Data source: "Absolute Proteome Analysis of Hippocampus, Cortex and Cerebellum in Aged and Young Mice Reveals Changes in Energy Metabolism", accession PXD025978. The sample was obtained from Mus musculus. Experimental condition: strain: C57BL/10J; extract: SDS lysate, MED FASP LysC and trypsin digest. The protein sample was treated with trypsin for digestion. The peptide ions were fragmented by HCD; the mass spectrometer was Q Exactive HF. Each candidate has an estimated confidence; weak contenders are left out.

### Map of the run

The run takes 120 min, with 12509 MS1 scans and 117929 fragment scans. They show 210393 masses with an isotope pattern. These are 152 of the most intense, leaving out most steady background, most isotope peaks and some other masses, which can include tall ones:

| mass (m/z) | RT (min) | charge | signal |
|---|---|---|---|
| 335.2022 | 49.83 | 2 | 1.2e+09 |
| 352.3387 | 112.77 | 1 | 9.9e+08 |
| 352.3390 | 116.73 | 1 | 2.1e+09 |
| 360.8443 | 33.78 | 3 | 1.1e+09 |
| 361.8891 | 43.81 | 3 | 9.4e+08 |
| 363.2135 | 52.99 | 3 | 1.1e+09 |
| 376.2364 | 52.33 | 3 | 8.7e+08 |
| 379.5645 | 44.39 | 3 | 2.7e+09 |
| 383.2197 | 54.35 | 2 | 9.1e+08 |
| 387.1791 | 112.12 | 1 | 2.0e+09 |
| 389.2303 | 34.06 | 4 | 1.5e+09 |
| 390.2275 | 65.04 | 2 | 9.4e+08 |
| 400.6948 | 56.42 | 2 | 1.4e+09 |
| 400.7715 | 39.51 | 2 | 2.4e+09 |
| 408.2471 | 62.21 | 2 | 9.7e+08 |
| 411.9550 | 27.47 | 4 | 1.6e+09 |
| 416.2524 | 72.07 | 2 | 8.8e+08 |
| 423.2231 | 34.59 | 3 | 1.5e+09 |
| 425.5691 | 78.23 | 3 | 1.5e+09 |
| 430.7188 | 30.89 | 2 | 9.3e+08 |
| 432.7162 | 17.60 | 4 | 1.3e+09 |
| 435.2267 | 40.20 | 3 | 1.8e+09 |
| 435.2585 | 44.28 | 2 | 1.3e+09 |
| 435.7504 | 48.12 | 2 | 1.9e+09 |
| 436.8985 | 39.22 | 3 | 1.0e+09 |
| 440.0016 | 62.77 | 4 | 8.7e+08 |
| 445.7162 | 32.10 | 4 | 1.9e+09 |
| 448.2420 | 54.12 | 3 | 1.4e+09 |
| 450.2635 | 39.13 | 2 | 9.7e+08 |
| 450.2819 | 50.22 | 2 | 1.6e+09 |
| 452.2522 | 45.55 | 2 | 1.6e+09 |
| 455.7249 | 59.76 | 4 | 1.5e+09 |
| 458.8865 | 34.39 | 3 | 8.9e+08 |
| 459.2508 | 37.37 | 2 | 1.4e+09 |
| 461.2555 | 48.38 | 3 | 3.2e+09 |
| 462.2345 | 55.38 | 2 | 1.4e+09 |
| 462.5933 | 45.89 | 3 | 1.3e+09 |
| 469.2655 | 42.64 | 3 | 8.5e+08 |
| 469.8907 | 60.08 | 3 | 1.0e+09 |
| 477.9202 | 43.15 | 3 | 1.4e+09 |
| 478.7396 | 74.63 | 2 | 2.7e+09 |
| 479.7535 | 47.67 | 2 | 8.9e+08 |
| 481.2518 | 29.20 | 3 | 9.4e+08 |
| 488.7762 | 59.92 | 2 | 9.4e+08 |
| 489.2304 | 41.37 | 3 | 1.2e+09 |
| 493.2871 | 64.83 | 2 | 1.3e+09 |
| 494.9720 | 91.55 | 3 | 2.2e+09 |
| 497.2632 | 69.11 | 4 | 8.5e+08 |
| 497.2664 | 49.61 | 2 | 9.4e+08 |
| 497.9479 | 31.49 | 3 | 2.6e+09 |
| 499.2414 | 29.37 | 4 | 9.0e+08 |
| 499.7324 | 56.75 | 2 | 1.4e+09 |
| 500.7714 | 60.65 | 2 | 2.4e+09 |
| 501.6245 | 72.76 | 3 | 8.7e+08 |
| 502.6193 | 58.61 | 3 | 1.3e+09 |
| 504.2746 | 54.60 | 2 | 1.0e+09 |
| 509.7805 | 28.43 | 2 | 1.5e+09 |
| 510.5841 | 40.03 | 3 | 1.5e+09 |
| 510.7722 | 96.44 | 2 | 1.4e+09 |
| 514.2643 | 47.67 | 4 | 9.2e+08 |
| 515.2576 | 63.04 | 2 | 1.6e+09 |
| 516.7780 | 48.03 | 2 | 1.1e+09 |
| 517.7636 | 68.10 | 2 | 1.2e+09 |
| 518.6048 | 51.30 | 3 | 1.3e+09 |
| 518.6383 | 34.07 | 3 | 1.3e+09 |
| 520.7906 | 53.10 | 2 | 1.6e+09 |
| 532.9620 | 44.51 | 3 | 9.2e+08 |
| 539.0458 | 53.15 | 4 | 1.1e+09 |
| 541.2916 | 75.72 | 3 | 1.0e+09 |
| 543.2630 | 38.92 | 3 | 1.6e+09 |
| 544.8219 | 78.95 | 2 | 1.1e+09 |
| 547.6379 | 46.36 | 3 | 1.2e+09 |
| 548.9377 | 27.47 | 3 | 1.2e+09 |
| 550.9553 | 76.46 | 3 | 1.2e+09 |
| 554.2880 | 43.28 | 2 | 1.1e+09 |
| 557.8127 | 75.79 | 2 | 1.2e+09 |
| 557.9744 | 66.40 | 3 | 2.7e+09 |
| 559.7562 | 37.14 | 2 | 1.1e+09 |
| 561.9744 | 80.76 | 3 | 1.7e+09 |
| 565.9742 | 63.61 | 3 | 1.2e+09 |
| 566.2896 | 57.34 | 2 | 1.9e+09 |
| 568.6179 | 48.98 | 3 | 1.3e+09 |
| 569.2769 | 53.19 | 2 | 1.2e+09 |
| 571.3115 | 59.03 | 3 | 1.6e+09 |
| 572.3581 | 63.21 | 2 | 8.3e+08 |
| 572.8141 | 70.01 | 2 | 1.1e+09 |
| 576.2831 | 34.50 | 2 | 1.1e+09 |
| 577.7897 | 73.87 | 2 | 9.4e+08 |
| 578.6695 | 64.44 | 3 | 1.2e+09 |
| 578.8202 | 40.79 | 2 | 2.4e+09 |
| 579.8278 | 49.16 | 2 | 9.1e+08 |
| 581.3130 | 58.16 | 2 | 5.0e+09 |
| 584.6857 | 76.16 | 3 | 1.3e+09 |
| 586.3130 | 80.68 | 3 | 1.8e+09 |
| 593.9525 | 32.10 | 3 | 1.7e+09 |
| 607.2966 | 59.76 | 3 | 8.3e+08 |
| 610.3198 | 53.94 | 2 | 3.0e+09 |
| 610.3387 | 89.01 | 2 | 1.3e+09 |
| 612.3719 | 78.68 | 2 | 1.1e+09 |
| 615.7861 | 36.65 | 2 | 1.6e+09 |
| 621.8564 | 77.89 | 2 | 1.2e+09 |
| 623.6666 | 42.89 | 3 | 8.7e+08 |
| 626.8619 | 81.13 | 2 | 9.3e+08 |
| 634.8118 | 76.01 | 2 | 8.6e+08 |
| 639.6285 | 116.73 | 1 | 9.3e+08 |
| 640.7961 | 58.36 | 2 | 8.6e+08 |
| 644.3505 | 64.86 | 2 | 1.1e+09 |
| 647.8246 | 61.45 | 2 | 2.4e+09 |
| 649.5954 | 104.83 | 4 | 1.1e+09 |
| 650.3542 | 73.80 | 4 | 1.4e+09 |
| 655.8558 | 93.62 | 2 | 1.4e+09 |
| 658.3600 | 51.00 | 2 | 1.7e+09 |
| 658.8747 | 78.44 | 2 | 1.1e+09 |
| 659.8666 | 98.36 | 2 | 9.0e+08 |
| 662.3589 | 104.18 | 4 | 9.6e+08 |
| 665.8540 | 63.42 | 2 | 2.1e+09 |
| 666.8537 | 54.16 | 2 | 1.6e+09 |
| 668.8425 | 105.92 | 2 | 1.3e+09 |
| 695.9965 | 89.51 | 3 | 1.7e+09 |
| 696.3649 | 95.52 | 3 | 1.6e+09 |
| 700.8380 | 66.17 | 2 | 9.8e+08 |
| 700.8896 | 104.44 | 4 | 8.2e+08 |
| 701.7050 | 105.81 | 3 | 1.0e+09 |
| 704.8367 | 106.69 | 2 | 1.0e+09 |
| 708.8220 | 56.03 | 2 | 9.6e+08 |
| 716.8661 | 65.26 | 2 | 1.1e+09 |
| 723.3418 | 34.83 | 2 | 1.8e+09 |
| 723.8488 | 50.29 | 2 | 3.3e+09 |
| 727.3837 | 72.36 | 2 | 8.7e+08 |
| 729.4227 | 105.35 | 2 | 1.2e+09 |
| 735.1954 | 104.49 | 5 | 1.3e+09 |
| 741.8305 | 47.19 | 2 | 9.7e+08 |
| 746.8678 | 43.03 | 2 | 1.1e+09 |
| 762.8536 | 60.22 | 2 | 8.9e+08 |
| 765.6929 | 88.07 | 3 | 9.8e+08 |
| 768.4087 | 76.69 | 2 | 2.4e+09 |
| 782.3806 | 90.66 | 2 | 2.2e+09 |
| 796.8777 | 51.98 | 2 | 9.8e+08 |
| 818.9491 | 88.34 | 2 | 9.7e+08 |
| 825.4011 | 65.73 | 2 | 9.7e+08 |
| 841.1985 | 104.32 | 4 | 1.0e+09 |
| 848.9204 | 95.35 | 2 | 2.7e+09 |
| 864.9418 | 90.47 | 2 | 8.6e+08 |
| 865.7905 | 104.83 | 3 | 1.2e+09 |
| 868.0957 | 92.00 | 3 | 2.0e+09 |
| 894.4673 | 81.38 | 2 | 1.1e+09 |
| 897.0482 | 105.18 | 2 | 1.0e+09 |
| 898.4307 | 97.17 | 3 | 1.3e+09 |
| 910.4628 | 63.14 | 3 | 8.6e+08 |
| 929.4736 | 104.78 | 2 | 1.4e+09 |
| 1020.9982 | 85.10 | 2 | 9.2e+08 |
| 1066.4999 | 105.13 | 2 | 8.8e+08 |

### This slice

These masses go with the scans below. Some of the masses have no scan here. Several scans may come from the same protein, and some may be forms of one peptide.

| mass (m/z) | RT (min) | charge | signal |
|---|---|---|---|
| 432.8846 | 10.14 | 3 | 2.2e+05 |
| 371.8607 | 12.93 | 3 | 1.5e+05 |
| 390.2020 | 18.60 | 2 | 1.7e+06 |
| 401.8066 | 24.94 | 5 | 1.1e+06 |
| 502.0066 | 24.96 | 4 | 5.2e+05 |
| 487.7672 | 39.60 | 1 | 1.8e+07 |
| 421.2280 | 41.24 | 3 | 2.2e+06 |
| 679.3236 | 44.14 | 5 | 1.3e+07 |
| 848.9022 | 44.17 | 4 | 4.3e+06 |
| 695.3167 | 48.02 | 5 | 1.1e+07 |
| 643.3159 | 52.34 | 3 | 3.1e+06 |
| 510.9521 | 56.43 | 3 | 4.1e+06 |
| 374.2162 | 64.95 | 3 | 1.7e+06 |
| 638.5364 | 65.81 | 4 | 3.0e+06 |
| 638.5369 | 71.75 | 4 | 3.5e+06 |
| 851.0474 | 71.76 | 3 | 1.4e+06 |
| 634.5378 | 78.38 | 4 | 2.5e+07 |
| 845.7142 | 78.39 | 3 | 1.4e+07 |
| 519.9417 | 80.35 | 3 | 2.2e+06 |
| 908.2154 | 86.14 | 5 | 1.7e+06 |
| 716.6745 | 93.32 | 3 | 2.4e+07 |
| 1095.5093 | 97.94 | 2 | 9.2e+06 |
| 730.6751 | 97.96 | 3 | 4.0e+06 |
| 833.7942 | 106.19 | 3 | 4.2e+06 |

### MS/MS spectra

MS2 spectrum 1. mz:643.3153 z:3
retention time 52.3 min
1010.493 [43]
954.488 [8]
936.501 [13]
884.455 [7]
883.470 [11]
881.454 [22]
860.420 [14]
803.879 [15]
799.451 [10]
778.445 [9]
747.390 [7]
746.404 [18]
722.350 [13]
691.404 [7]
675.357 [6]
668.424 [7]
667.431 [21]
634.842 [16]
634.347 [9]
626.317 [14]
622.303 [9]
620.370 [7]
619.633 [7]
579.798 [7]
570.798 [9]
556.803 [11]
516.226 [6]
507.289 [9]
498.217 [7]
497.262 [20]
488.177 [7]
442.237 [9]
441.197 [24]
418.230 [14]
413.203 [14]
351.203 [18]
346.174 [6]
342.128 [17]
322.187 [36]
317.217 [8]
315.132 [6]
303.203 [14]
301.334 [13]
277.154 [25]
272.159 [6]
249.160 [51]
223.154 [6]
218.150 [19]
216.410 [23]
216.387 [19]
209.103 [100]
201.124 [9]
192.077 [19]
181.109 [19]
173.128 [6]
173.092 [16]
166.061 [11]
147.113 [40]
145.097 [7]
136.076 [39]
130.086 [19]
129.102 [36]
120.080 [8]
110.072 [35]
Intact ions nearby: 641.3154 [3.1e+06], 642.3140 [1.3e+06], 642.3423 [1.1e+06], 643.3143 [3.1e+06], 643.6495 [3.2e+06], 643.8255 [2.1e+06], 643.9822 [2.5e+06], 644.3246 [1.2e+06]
Peptide: AHLYSLCDAAHAQTEVAK (confident)
From: Mitochondrial import receptor subunit TOM70 (Tomm70, Q9CZW5)
Peak assignments: 110.072 -> immonium H; 129.102 -> y1-18; 130.086 -> y1-17; 136.076 -> immonium Y; 147.113 -> y1; 181.109 -> a2; 201.124 -> y2-17; 209.103 -> b2; 218.150 -> y2; 249.160 -> int. LY-28; 277.154 -> int. LY; 317.217 -> y3; 322.187 -> b3; 442.237 -> y8(2+); 619.633 -> y17(3+); 675.357 -> y6; 722.350 -> y14(2+); 746.404 -> y7; 803.879 -> y15(2+); 860.420 -> y16(2+); 883.470 -> y8; 936.501 -> y9-18; 954.488 -> y9

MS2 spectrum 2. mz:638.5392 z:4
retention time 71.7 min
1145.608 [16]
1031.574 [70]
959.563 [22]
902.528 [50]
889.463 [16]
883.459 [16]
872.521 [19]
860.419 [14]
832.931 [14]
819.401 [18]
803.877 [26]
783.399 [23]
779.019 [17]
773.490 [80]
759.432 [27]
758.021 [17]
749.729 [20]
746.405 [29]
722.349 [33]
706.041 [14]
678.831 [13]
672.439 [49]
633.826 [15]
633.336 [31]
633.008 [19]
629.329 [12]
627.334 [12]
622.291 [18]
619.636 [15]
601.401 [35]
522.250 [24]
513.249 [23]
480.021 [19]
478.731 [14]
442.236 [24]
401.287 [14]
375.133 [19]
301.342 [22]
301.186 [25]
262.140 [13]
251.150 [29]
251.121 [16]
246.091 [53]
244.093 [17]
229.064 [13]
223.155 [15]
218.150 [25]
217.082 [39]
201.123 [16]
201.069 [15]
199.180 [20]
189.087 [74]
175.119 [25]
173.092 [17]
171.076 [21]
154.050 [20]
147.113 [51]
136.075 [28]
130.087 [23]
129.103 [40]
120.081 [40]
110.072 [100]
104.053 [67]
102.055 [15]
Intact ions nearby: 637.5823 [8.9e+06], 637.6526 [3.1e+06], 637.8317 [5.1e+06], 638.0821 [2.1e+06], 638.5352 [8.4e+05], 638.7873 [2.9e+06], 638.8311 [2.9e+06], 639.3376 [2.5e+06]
Against scan 1, this peptide measures about 623.20 Da heavier. Recurring here: that scan's y2, y7, y8, y8(2+), y14(2+), y15(2+), y16(2+) and y17(3+).
Peptide: SEMEM(+15.99)AHLYSLCDAAHAQTEVAK (tentative) or SEM(+15.99)EMAHLYSLCDAAHAQTEVAK (doubtful)
From: Mitochondrial import receptor subunit TOM70 (Tomm70, Q9CZW5)
Peak assignments for the first candidate: 102.055 -> immonium E; 104.053 -> immonium M; 110.072 -> immonium H; 129.103 -> y1-18; 130.087 -> y1-17; 136.075 -> immonium Y; 147.113 -> y1; 189.087 -> a2; 201.123 -> y2-17; 217.082 -> b2; 218.150 -> y2; 442.236 -> y8(2+); 619.636 -> y17(3+); 622.291 -> y12(2+); 678.831 -> y13(2+); 722.349 -> y14(2+); 746.405 -> y7; 779.019 -> y21(3+); 803.877 -> y15(2+); 860.419 -> y16(2+); 883.459 -> y8
Further peaks fit a co-eluting peptide: MNEETASLLLR (2+, m/z 638.84): 175.119 -> y1; 246.091 -> b2; 375.133 -> b3; 401.287 -> y3; 601.401 -> y5; 672.439 -> y6; 773.490 -> y7; 902.528 -> y8; 1031.574 -> y9; 1145.608 -> y10

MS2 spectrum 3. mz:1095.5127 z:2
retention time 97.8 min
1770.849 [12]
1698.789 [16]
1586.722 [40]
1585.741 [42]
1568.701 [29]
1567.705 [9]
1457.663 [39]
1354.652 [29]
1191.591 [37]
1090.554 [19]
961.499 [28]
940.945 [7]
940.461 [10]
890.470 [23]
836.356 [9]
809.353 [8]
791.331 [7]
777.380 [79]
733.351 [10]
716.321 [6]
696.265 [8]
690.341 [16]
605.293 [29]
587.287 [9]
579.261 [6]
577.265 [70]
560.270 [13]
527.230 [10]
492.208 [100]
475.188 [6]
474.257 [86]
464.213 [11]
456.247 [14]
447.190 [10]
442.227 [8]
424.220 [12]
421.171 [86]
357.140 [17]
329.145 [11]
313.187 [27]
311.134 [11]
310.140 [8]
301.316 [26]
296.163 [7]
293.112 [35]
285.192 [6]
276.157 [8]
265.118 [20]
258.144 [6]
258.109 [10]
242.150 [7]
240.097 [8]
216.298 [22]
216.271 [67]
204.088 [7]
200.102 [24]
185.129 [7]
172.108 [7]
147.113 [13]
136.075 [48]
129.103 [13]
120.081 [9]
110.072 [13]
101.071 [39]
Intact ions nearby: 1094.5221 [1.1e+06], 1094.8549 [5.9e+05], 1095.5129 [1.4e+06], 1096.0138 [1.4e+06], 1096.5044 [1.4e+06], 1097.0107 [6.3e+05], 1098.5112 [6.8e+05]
Peptide: YEQAIQCYTEAISLCPTEK (confident)
From: Mitochondrial import receptor subunit TOM70 (Tomm70, Q9CZW5)
Peak assignments: 101.071 -> immonium Q; 129.103 -> y1-18; 136.075 -> immonium Y; 147.113 -> y1; 172.108 -> int. QA-28; 185.129 -> int. AI; 200.102 -> int. QA; 240.097 -> int. EQ-18; 242.150 -> int. IQ; 258.109 -> int. EQ; 258.144 -> y2-18; 265.118 -> a2; 276.157 -> y2; 293.112 -> b2; 311.134 -> int. EQA-18; 313.187 -> int. QAI; 329.145 -> int. EQA; 421.171 -> b3; 442.227 -> int. EQAI; 456.247 -> y4-18; 464.213 -> a4; 474.257 -> y4; 475.188 -> b4-17; 492.208 -> b4; 577.265 -> y5; 587.287 -> b5-18; 605.293 -> b5; 690.341 -> y6; 716.321 -> b6-17; 733.351 -> b6; 777.380 -> y7; 836.356 -> b7; 890.470 -> y8; 940.461 -> y17-18(2+); 940.945 -> y17-17(2+); 961.499 -> y9; 1090.554 -> y10; 1191.591 -> y11; 1354.652 -> y12; 1457.663 -> y13; 1567.705 -> y14-18; 1568.701 -> y14-17; 1585.741 -> y14; 1698.789 -> y15

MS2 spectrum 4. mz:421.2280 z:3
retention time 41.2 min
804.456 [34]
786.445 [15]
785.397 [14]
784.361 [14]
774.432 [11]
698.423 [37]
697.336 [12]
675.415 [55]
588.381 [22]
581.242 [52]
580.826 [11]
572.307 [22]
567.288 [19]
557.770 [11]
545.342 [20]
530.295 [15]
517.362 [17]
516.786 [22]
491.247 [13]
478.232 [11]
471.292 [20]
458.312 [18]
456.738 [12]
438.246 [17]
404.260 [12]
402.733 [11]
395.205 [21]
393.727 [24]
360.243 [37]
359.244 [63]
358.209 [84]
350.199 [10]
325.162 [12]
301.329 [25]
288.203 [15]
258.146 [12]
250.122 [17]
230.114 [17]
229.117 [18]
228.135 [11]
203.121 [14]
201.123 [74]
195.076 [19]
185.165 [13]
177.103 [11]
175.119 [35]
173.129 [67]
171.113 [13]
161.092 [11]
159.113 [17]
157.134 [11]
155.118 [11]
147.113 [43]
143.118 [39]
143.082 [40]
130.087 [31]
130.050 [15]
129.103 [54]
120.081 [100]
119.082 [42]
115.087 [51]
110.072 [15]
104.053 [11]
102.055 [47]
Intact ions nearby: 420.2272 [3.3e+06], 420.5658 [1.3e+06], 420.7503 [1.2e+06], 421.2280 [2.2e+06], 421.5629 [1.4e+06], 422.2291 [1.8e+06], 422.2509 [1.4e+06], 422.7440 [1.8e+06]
Peptide: TQDLESALRTK (confident)
From: Leucine zipper putative tumor suppressor 1 (Lzts1, P60853)
Peak assignments: 102.055 -> immonium E; 129.103 -> y1-18; 130.087 -> y1-17; 147.113 -> y1; 230.114 -> b2; 393.727 -> y7-18(2+); 402.733 -> y7(2+); 404.260 -> y3; 516.786 -> y9(2+); 572.307 -> y10-17(2+); 580.826 -> y10(2+); 588.381 -> y5; 675.415 -> y6; 786.445 -> y7-18; 804.456 -> y7

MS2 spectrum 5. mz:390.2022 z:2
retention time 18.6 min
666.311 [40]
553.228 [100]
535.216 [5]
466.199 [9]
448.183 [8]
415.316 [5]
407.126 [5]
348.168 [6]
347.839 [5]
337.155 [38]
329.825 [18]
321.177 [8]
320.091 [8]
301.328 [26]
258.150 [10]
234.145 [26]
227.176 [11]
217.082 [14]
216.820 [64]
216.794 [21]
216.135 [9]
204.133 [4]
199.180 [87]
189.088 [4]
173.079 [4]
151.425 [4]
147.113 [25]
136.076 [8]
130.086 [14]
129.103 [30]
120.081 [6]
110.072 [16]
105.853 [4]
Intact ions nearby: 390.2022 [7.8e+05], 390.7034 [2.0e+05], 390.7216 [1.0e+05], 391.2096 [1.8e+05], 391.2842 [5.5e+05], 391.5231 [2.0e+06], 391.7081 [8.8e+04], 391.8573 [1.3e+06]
Peptide: IISECSK (confident)
From: Mitochondrial import receptor subunit TOM70 (Tomm70, Q9CZW5) (or a close relative)
Peak assignments: 129.103 -> y1-18; 130.086 -> y1-17; 147.113 -> y1; 189.088 -> int. SE-28; 199.180 -> a2; 216.135 -> y2-18; 217.082 -> int. SE; 227.176 -> b2; 234.145 -> y2; 320.091 -> int. SEC; 337.155 -> y3; 407.126 -> int. SECS; 448.183 -> y4-18; 466.199 -> y4; 535.216 -> y5-18; 553.228 -> y5; 666.311 -> y6

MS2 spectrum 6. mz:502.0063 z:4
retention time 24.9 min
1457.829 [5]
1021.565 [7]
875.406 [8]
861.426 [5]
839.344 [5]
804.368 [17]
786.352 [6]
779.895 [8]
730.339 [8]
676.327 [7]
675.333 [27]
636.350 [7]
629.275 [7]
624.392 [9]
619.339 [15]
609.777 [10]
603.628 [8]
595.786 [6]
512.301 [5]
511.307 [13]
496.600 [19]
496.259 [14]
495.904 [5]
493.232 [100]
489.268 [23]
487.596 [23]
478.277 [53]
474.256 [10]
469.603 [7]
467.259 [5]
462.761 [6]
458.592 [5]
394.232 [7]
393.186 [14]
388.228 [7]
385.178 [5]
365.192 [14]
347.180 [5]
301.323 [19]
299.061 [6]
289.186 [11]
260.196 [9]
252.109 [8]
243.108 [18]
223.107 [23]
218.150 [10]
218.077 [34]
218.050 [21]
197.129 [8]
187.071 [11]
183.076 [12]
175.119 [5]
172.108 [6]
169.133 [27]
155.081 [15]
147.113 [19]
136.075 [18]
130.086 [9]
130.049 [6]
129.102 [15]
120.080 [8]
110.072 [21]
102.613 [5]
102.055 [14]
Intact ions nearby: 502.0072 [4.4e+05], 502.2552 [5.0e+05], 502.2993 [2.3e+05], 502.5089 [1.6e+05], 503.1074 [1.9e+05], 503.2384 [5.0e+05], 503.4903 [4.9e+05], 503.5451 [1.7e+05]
Peptide: PVSYEEAHAPHYIAHRK (confident)
From: Small ribosomal subunit protein uS3m (Mrps24, Q9CQV5)
Peak assignments: 102.055 -> immonium E; 110.072 -> immonium H; 129.102 -> y1-18; 130.086 -> y1-17; 136.075 -> immonium Y; 147.113 -> y1; 169.133 -> a2; 197.129 -> b2; 394.232 -> y6(2+); 462.761 -> y7(2+); 511.307 -> y4; 603.628 -> y15(3+); 609.777 -> b11(2+); 624.392 -> y5; 779.895 -> y13(2+); 861.426 -> y14(2+); 1021.565 -> y8

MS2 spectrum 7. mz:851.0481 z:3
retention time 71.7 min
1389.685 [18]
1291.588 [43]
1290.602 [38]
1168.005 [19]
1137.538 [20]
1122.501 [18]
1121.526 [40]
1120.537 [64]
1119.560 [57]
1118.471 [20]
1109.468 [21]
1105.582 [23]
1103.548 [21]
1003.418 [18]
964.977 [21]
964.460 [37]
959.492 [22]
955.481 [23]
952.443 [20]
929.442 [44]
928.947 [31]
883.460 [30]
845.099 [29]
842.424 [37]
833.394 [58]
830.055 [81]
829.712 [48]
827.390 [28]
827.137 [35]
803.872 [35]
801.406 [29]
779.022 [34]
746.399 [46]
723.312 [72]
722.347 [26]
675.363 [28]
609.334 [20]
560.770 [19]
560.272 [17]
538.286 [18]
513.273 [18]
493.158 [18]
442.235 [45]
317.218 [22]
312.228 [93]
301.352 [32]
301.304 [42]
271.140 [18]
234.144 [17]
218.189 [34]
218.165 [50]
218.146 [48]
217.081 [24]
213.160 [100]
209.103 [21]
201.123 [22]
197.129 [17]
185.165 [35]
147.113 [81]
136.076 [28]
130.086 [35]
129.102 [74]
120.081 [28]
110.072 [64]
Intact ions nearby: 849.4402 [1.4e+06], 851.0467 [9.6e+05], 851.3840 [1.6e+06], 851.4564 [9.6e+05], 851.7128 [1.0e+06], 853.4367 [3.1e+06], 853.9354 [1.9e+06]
Relative to scan 1, the neutral mass is about 623.20 Da heavier. Recurring here: that scan's y2, y3, y6, y7, y8, y8(2+), y14(2+) and y15(2+).
Peptide: SEM(+15.99)EMAHLYSLCDAAHAQTEVAK (fairly confident) or SEMEM(+15.99)AHLYSLCDAAHAQTEVAK (doubtful)
From: Mitochondrial import receptor subunit TOM70 (Tomm70, Q9CZW5)
Peak assignments for the first candidate: 110.072 -> immonium H; 129.102 -> y1-18; 130.086 -> y1-17; 136.076 -> immonium Y; 147.113 -> y1; 201.123 -> y2-17; 217.081 -> b2; 218.146 -> y2; 317.218 -> y3; 442.235 -> y8(2+); 493.158 -> b4; 513.273 -> y10(2+); 675.363 -> y6; 722.347 -> y14(2+); 746.399 -> y7; 779.022 -> y21(3+); 803.872 -> y15(2+); 829.712 -> parent-64(3+); 883.460 -> y8; 928.947 -> y17(2+); 929.442 -> y17(2+) isotope; 955.481 -> y18-18(2+); 964.460 -> y18(2+)

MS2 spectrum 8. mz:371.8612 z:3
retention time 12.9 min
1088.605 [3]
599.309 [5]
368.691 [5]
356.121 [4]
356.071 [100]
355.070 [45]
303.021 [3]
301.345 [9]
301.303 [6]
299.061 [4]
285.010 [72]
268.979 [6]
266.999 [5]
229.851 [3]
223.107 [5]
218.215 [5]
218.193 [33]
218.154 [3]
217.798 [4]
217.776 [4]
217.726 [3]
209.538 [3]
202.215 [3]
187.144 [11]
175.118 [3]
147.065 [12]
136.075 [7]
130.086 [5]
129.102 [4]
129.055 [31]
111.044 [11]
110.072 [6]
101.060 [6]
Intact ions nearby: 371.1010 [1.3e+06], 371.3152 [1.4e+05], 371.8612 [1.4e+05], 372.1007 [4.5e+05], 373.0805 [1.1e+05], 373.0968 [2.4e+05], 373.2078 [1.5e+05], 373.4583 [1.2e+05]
Peptide: unknown

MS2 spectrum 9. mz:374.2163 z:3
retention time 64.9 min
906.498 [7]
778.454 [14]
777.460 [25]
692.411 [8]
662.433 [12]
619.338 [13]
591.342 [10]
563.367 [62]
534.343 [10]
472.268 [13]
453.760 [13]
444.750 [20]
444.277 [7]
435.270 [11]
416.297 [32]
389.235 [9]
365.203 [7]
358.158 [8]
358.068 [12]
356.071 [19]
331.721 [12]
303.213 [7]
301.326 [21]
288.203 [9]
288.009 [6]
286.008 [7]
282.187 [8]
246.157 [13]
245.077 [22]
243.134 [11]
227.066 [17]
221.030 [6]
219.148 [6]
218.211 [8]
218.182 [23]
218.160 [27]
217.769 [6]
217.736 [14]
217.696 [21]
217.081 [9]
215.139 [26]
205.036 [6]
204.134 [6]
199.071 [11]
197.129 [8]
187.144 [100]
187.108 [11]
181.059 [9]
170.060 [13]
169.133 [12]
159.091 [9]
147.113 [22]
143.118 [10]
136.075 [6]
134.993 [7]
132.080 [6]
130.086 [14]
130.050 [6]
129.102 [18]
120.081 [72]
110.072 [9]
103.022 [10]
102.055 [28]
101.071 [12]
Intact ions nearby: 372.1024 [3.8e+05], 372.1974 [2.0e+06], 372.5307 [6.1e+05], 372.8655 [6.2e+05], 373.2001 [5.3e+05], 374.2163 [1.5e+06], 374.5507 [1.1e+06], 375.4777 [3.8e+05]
Peptide: TLEDVFLRK (confident)
From: Small ribosomal subunit protein uS3m (Mrps24, Q9CQV5)
Peak assignments: 102.055 -> immonium E; 120.081 -> immonium F; 129.102 -> y1-18; 130.086 -> y1-17; 147.113 -> y1; 187.144 -> a2; 197.129 -> b2-18; 215.139 -> b2; 217.081 -> int. ED-28; 227.066 -> int. ED-18; 243.134 -> int. LE; 245.077 -> int. ED; 282.187 -> y4(2+); 303.213 -> y2; 331.721 -> y5(2+); 358.158 -> int. LED; 389.235 -> y6(2+); 416.297 -> y3; 444.750 -> y7-18(2+); 453.760 -> y7(2+); 563.367 -> y4; 662.433 -> y5; 777.460 -> y6; 906.498 -> y7

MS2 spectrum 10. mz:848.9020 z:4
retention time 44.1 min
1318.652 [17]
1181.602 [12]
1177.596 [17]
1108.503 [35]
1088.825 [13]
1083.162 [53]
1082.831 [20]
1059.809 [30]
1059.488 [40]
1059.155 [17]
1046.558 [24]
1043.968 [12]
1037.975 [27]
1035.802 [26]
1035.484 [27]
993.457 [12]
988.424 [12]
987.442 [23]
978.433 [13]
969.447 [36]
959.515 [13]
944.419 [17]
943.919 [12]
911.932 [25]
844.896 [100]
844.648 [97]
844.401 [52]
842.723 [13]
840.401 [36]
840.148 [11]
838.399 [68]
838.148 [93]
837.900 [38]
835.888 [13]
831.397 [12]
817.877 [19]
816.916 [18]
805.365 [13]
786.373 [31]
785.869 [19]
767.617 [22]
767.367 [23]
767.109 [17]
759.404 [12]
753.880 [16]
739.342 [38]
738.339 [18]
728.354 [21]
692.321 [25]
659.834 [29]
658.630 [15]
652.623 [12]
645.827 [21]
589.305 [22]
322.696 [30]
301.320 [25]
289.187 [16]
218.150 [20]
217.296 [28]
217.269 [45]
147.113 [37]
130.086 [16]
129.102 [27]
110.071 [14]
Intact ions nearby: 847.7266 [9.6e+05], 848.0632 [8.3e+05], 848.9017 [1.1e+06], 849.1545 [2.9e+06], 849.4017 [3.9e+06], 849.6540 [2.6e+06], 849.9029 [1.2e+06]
Peptide: TPEGRASPALGSGHHDGSGDSLEMSSLDRAQAAK (fairly confident)
From: Mitochondrial import receptor subunit TOM70 (Tomm70, Q9CZW5)
Peak assignments: 110.071 -> immonium H; 129.102 -> y1-18; 130.086 -> y1-17; 147.113 -> y1; 218.150 -> y2; 289.187 -> y3; 322.696 -> y6(2+); 589.305 -> y11(2+); 658.630 -> b21(3+); 659.834 -> b14(2+); 692.321 -> y20(3+); 728.354 -> b15(2+); 739.342 -> b23(3+); 753.880 -> y14(2+); 759.404 -> y7; 785.869 -> b16(2+); 786.373 -> b16(2+) isotope; 805.365 -> b17-18(2+); 831.397 -> y16-17(2+); 842.723 -> y25(3+); 844.401 -> parent-18(4+); 844.648 -> parent-17(4+); 844.896 -> parent-17(4+) isotope; 911.932 -> y18(2+); 943.919 -> b20(2+); 944.419 -> b20(2+) isotope; 959.515 -> y9; 969.447 -> y19(2+); 978.433 -> b21-18(2+); 987.442 -> b21(2+); 1035.484 -> b31(3+); 1037.975 -> y20(2+); 1043.968 -> b22(2+); 1046.558 -> y10; 1059.155 -> b32(3+); 1059.488 -> b32(3+) isotope; 1082.831 -> b33(3+); 1083.162 -> b33(3+) isotope; 1108.503 -> b23(2+); 1177.596 -> y11; 1181.602 -> b13; 1318.652 -> b14

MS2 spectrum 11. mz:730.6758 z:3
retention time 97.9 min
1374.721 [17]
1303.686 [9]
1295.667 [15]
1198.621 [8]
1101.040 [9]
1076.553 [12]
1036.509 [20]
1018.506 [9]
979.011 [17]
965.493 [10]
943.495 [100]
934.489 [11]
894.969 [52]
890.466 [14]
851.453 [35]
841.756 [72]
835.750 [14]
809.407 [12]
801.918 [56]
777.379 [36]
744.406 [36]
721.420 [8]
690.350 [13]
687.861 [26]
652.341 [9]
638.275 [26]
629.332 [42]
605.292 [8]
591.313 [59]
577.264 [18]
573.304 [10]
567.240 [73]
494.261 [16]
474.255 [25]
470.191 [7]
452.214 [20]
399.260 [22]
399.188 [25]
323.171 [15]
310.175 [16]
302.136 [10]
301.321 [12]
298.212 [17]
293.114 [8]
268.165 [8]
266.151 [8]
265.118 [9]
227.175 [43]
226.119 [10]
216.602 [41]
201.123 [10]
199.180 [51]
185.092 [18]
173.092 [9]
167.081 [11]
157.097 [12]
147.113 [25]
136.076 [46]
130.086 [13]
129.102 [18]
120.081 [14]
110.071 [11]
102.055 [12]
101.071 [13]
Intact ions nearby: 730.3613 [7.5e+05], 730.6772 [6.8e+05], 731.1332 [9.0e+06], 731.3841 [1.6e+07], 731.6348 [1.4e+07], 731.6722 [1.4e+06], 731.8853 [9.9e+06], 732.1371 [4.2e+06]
The same neutral mass as scan 3, in a different charge state and at about the same time. Recurring here: scan 3's b2, b5, y1, y4, y5, y6, y7 and y8.
Peptide: YEQAIQCYTEAISLCPTEK (fairly confident)
From: Mitochondrial import receptor subunit TOM70 (Tomm70, Q9CZW5)
Peak assignments: 101.071 -> immonium Q; 102.055 -> immonium E; 129.102 -> y1-18; 130.086 -> y1-17; 136.076 -> immonium Y; 147.113 -> y1; 265.118 -> a2; 293.114 -> b2; 302.136 -> int. TEA; 474.255 -> y4; 577.264 -> y5; 605.292 -> b5; 690.350 -> y6; 777.379 -> y7; 890.466 -> y8; 943.495 -> y9-18
Further peaks fit a co-eluting peptide: ILATPPQEDAPSVDIANIRMPTPPSYK (4+, m/z 731.13): 227.175 -> b2; 298.212 -> b3; 310.175 -> y2; 399.260 -> b4; 494.261 -> y4; 591.313 -> y5; 721.420 -> b7; 965.493 -> b9; 1076.553 -> y9; 1303.686 -> y11; 1374.721 -> y12

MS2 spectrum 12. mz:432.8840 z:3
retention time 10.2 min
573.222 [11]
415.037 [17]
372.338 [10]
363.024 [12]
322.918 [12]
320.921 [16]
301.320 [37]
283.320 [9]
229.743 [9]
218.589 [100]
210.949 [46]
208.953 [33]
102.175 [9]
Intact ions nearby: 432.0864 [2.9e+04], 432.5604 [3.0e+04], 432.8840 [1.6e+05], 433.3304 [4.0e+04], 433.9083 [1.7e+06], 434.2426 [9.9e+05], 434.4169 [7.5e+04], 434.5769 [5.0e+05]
Peptide: unassigned

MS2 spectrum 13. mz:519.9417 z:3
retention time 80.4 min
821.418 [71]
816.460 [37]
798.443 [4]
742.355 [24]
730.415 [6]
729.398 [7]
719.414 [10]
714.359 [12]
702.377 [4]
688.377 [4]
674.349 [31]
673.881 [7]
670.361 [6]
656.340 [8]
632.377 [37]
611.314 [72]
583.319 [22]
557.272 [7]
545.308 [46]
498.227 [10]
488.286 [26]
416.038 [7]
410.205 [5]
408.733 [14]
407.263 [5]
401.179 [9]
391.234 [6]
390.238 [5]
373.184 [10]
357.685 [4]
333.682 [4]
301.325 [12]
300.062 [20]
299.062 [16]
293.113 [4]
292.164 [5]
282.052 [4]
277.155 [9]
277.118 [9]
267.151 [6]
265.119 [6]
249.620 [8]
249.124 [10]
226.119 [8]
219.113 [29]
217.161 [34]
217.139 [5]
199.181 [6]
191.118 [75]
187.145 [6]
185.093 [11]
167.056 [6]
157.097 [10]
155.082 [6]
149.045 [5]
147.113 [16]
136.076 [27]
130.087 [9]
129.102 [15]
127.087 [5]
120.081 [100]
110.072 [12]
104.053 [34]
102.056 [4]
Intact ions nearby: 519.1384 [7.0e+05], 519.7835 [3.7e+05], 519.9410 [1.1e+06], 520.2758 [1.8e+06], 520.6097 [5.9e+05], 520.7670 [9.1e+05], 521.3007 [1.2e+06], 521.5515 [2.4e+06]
Peptide: N(+0.98)REPLMPSPQFIK (confident)
From: Mitochondrial import receptor subunit TOM70 (Tomm70, Q9CZW5)
Peak assignments: 102.056 -> immonium E; 104.053 -> immonium M; 120.081 -> immonium F; 129.102 -> y1-18; 130.087 -> y1-17; 147.113 -> y1; 249.620 -> b4(2+); 373.184 -> a3; 390.238 -> y3-17; 401.179 -> b3; 407.263 -> y3; 408.733 -> y7(2+); 410.205 -> int. PSPQ; 498.227 -> b4; 557.272 -> int. PSPQF; 583.319 -> a5; 611.314 -> b5; 632.377 -> y5; 702.377 -> y6-17; 714.359 -> a6; 719.414 -> y6; 742.355 -> b6; 798.443 -> y7-18; 816.460 -> y7

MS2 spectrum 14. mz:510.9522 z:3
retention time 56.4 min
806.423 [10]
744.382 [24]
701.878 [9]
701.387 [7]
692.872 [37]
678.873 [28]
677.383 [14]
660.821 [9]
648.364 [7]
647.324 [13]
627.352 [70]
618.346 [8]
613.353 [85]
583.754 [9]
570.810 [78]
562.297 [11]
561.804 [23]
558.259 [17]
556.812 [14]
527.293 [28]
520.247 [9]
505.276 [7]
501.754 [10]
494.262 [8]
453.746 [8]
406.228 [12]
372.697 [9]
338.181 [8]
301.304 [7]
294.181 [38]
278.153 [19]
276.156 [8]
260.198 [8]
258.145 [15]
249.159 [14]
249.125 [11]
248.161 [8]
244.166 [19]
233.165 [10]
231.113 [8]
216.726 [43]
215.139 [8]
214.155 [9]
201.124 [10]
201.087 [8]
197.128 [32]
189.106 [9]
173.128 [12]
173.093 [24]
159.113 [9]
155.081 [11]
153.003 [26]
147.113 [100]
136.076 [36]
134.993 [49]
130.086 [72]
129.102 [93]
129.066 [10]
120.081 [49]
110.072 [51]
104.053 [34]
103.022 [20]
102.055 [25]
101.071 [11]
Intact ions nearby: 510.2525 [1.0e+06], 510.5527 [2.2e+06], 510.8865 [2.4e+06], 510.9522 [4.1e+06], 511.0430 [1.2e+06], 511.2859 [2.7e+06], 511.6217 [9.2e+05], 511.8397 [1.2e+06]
Peptide: RQLRQELESLMK (fairly confident)
From: Leucine zipper putative tumor suppressor 1 (Lzts1, P60853)
Peak assignments: 101.071 -> immonium Q; 102.055 -> immonium E; 104.053 -> immonium M; 129.102 -> y1-18; 130.086 -> y1-17; 147.113 -> y1; 278.153 -> y2; 406.228 -> b6(2+); 505.276 -> parent-17(3+); 527.293 -> b8(2+); 561.804 -> b9-18(2+); 562.297 -> b9-17(2+); 570.810 -> b9(2+); 618.346 -> b10-18(2+); 627.352 -> b10(2+); 678.873 -> y11-18(2+); 692.872 -> b11(2+)

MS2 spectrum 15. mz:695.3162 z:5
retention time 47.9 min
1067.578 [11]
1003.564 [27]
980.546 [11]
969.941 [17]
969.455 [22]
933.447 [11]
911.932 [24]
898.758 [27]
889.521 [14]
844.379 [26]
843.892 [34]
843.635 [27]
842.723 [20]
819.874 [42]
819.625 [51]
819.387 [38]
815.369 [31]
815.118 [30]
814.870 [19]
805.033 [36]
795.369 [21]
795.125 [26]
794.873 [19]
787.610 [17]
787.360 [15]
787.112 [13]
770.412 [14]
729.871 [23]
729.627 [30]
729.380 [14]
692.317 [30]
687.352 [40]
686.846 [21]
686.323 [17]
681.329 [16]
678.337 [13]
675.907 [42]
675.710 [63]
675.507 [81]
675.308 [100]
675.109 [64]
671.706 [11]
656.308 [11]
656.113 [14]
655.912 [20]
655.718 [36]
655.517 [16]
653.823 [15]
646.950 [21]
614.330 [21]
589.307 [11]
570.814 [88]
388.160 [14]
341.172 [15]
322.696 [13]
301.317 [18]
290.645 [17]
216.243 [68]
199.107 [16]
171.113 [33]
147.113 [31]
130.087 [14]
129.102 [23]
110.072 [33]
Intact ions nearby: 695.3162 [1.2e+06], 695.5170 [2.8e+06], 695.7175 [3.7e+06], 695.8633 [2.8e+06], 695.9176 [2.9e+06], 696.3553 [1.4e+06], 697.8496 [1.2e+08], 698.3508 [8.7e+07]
Against scan 10, this peptide measures about 79.97 Da heavier. Shared peaks include scan 10's y1, y6(2+), y11(2+), y18(2+), y19(2+), y20(3+) and y25(3+).
Peptide: TPEGRAS(+79.97)PALGSGHHDGSGDSLEMSSLDRAQAAK (leaning) or T(+79.97)PEGRASPALGSGHHDGSGDSLEMSSLDRAQAAK (doubtful)
From: Mitochondrial import receptor subunit TOM70 (Tomm70, Q9CZW5)
Peak assignments for the first candidate: 110.072 -> immonium H; 129.102 -> y1-18; 130.087 -> y1-17; 147.113 -> y1; 171.113 -> a2; 199.107 -> b2; 322.696 -> y6(2+); 341.172 -> b7-98(2+); 589.307 -> y11(2+); 653.823 -> y12(2+); 675.109 -> y33(5+); 675.308 -> y33(5+) isotope; 675.507 -> y33(5+) 2nd isotope; 675.710 -> y33(5+) 3rd isotope; 681.329 -> b7-98; 692.317 -> y20(3+); 805.033 -> y24(3+); 842.723 -> y25(3+); 898.758 -> y27(3+); 911.932 -> y18(2+); 969.455 -> y19(2+)

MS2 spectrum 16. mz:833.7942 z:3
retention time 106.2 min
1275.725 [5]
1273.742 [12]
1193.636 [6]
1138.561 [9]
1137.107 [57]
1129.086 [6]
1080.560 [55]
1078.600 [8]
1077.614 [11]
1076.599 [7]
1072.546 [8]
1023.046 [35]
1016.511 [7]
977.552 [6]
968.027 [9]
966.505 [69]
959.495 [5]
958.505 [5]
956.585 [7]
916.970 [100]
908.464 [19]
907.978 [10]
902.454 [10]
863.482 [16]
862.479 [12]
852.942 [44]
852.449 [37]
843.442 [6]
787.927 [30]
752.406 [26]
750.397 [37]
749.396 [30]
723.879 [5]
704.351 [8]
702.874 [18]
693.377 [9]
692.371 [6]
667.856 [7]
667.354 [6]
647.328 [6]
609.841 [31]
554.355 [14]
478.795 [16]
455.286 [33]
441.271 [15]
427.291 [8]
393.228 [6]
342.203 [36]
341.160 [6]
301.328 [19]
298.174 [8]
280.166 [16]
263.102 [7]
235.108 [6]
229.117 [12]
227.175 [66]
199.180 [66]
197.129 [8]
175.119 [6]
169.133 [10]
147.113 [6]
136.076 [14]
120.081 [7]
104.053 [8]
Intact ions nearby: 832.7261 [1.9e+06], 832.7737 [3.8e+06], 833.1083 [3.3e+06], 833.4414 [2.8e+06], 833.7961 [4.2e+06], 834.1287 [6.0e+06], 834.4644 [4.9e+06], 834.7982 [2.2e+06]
Peptide: ILLDLVEEAVADFDACIRLRPK (confident)
From: Mitochondrial import receptor subunit TOM70 (Tomm70, Q9CZW5)
Peak assignments: 120.081 -> immonium F; 147.113 -> y1; 199.180 -> a2; 227.175 -> b2; 229.117 -> int. LD; 235.108 -> int. DF-28; 263.102 -> int. DF; 342.203 -> int. LLD; 427.291 -> a4; 441.271 -> int. LDLV; 455.286 -> b4; 478.795 -> y8(2+); 609.841 -> y10(2+); 667.354 -> y11(2+); 667.856 -> y11(2+) isotope; 702.874 -> y12(2+); 752.406 -> y13(2+); 787.927 -> y14(2+); 843.442 -> y15-18(2+); 852.449 -> y15(2+); 908.464 -> y16-17(2+); 916.970 -> y16(2+); 956.585 -> y8; 966.505 -> y17(2+); 1023.046 -> y18(2+); 1077.614 -> b10-18; 1080.560 -> y19(2+); 1137.107 -> y20(2+); 1193.636 -> y21(2+)

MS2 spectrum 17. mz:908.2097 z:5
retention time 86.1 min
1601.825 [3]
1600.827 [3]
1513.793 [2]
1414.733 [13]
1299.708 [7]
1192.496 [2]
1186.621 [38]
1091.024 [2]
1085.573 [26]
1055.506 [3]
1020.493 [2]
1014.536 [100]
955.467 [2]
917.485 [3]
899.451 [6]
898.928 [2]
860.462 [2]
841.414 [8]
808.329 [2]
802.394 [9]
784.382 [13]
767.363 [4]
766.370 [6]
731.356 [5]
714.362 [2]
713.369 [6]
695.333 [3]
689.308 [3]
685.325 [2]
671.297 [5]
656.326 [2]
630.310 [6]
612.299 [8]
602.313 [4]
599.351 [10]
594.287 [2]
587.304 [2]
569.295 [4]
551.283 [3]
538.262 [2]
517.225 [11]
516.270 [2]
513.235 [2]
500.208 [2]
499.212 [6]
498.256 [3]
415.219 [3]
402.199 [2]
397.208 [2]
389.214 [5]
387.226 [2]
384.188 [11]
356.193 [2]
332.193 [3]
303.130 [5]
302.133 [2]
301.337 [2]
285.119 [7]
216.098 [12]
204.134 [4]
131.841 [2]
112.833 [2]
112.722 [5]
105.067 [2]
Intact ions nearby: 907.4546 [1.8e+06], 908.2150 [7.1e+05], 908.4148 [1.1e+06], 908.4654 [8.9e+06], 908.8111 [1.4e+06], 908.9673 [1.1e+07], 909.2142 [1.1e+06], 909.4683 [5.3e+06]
Peptide: RGTMCMQQQQPMLSTQDFNMAAEIDPMNSDVYHHRGQLK (tentative)
From: Mitochondrial import receptor subunit TOM70 (Tomm70, Q9CZW5), if the peptide is right
Peak assignments: 808.329 -> b7; 841.414 -> y14(2+); 898.928 -> y15(2+); 955.467 -> y16(2+); 1055.506 -> y18(2+); 1091.024 -> y19(2+); 1192.496 -> b10
Further peaks fit a co-eluting peptide: SQSVDITAPGFNPLGGAGK (2+, m/z 908.47): 204.134 -> y2; 216.098 -> b2; 303.130 -> b3; 332.193 -> y4; 389.214 -> y5; 402.199 -> b4; 517.225 -> b5; 599.351 -> y7; 630.310 -> b6; 731.356 -> b7; 802.394 -> b8; 860.462 -> y9; 917.485 -> y10; 1014.536 -> y11; 1085.573 -> y12; 1186.621 -> y13; 1299.708 -> y14; 1414.733 -> y15; 1513.793 -> y16; 1600.827 -> y17

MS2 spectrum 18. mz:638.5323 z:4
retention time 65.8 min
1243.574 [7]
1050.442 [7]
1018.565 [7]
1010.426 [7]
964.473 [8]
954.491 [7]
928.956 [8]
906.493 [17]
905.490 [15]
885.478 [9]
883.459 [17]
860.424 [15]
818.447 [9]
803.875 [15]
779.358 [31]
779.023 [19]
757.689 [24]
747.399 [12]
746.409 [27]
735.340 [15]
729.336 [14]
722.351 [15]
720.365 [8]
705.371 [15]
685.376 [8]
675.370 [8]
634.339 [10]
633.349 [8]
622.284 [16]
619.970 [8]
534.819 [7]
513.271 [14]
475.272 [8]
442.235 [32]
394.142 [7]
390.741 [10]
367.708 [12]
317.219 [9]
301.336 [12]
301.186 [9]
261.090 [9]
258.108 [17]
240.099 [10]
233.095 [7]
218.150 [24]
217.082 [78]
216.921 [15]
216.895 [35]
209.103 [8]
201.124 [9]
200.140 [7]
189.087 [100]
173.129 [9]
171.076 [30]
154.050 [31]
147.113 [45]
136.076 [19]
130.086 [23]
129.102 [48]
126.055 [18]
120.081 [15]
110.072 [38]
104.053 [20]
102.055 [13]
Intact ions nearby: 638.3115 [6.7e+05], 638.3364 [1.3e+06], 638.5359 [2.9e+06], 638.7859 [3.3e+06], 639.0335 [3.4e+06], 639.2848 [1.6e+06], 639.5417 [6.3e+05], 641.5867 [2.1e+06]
Same neutral mass as scan 7, in a different charge state, but 6 min earlier. A modification may sit on another residue here, which would move the fragments between the two sites. Recurring here: that scan's y8, y8(2+), y10(2+), y14(2+), y15(2+), y17(2+), y18(2+) and y21(3+).
Peptide: SEMEM(+15.99)AHLYSLCDAAHAQTEVAK (tentative) or SEM(+15.99)EMAHLYSLCDAAHAQTEVAK (doubtful)
From: Mitochondrial import receptor subunit TOM70 (Tomm70, Q9CZW5)
Peak assignments for the first candidate: 102.055 -> immonium E; 104.053 -> immonium M; 110.072 -> immonium H; 129.102 -> y1-18; 130.086 -> y1-17; 136.076 -> immonium Y; 147.113 -> y1; 189.087 -> a2; 200.140 -> y2-18; 201.124 -> y2-17; 209.103 -> int. AH; 217.082 -> b2; 218.150 -> y2; 233.095 -> int. EM-28; 258.108 -> int. DAA; 261.090 -> int. EM; 317.219 -> y3; 442.235 -> y8(2+); 513.271 -> y10(2+); 622.284 -> y12(2+); 675.370 -> y6; 722.351 -> y14(2+); 735.340 -> y20(3+); 746.409 -> y7; 779.023 -> y21(3+); 779.358 -> y21(3+) isotope; 803.875 -> y15(2+); 860.424 -> y16(2+); 883.459 -> y8; 928.956 -> y17(2+); 954.491 -> y9; 964.473 -> y18(2+); 1243.574 -> y12

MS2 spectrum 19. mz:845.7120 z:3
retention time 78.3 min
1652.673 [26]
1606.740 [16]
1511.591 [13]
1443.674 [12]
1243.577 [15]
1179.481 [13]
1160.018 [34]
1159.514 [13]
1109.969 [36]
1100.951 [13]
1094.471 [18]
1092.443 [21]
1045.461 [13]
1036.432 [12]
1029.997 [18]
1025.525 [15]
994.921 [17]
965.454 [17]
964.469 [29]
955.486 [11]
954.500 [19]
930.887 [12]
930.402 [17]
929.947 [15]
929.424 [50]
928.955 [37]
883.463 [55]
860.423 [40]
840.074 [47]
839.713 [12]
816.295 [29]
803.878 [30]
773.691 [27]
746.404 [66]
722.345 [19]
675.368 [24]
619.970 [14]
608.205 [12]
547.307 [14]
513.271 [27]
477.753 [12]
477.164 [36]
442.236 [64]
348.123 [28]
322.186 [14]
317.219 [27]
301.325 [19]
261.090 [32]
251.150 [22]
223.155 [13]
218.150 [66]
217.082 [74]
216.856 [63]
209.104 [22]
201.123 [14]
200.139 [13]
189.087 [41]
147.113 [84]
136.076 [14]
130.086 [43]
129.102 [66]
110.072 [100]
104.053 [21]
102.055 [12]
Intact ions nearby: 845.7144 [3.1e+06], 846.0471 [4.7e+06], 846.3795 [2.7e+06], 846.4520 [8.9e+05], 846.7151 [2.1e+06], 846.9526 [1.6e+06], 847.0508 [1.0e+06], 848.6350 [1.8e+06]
Compared with scan 7, this peptide measures about 16.01 Da lighter. Shared peaks include scan 7's y7, y8, y8(2+), y10(2+), y14(2+), y15(2+), y17(2+) and y18(2+). Shifted by that mass, divided by the ion's charge: scan 7's y21(3+) to 773.691.
Peptide: SEMEMAHLYSLCDAAHAQTEVAK (confident)
From: Mitochondrial import receptor subunit TOM70 (Tomm70, Q9CZW5)
Peak assignments: 102.055 -> immonium E; 104.053 -> immonium M; 110.072 -> immonium H; 129.102 -> y1-18; 130.086 -> y1-17; 136.076 -> immonium Y; 147.113 -> y1; 189.087 -> a2; 200.139 -> y2-18; 201.123 -> y2-17; 209.104 -> int. AH; 217.082 -> b2; 218.150 -> y2; 223.155 -> int. HL-28; 251.150 -> int. HL; 261.090 -> int. EM; 317.219 -> y3; 322.186 -> int. AHL; 348.123 -> b3; 442.236 -> y8(2+); 477.164 -> b4; 477.753 -> y9(2+); 513.271 -> y10(2+); 547.307 -> y5; 608.205 -> b5; 675.368 -> y6; 722.345 -> y14(2+); 746.404 -> y7; 773.691 -> y21(3+); 803.878 -> y15(2+); 816.295 -> b7; 839.713 -> parent-18(3+); 860.423 -> y16(2+); 883.463 -> y8; 928.955 -> y17(2+); 930.887 -> b17(2+); 954.500 -> y9; 964.469 -> y18(2+); 994.921 -> b18(2+); 1025.525 -> y10; 1029.997 -> y19(2+); 1036.432 -> b19-18(2+); 1092.443 -> b9; 1100.951 -> b20-18(2+); 1109.969 -> b20(2+); 1159.514 -> b21(2+); 1160.018 -> y21(2+); 1179.481 -> b10; 1243.577 -> y12; 1443.674 -> y14; 1606.740 -> y15; 1652.673 -> b15

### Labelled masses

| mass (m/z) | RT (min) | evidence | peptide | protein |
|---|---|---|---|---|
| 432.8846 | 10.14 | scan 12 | not assigned | - |
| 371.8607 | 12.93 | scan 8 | not assigned | - |
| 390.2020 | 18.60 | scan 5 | IISECSK | Tomm70 (or a close relative) |
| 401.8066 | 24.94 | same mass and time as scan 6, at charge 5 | PVSYEEAHAPHYIAHRK | Mrps24 |
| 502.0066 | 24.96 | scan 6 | PVSYEEAHAPHYIAHRK | Mrps24 |
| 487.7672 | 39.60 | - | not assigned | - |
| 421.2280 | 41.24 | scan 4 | TQDLESALRTK | Lzts1 |
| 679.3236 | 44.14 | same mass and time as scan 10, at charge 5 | TPEGRASPALGSGHHDGSGDSLEMSSLDRAQAAK | Tomm70 |
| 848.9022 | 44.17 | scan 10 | TPEGRASPALGSGHHDGSGDSLEMSSLDRAQAAK | Tomm70 |
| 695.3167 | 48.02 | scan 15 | TPEGRAS(+79.97)PALGSGHHDGSGDSLEMSSLDRAQAAK (site uncertain) | Tomm70 |
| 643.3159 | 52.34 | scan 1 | AHLYSLCDAAHAQTEVAK | Tomm70 |
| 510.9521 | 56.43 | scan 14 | RQLRQELESLMK | Lzts1 |
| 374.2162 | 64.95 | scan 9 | TLEDVFLRK | Mrps24 |
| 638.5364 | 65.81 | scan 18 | SEMEM(+15.99)AHLYSLCDAAHAQTEVAK (site uncertain) | Tomm70 |
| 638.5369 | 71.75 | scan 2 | SEMEM(+15.99)AHLYSLCDAAHAQTEVAK (site uncertain) | Tomm70 |
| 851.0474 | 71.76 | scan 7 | SEM(+15.99)EMAHLYSLCDAAHAQTEVAK (site uncertain) | Tomm70 |
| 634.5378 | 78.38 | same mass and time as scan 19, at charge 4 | SEMEMAHLYSLCDAAHAQTEVAK | Tomm70 |
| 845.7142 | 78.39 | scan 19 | SEMEMAHLYSLCDAAHAQTEVAK | Tomm70 |
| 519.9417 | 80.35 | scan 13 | N(+0.98)REPLMPSPQFIK | Tomm70 |
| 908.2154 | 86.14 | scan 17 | RGTMCMQQQQPMLSTQDFNMAAEIDPMNSDVYHHRGQLK (uncertain) | Tomm70, if the peptide is right |
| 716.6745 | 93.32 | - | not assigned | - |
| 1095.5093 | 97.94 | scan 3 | YEQAIQCYTEAISLCPTEK | Tomm70 |
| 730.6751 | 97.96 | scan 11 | YEQAIQCYTEAISLCPTEK | Tomm70 |
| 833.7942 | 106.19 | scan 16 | ILLDLVEEAVADFDACIRLRPK | Tomm70 |

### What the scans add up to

- Scans 1, 2, 3, 5, 7, 10, 11, 13, 15, 16, 18 and 19: 7 peptides of Mitochondrial import receptor subunit TOM70 (Tomm70, Q9CZW5). These scans cover residues 88-121, 133-151, 249-261, 316-322, 415-436 and 580-602 of its 611 residues. 1 of the peptides could also come from a close relative. Scan 17 may belong here too.
- Scans 4 and 14: 2 peptides of Leucine zipper putative tumor suppressor 1 (Lzts1, P60853). These scans cover residues 341-352 and 431-441 of its 599 residues.
- Scans 6 and 9: 2 peptides of Small ribosomal subunit protein uS3m (Mrps24, Q9CQV5). These scans cover residues 50-66 and 86-94 of its 167 residues.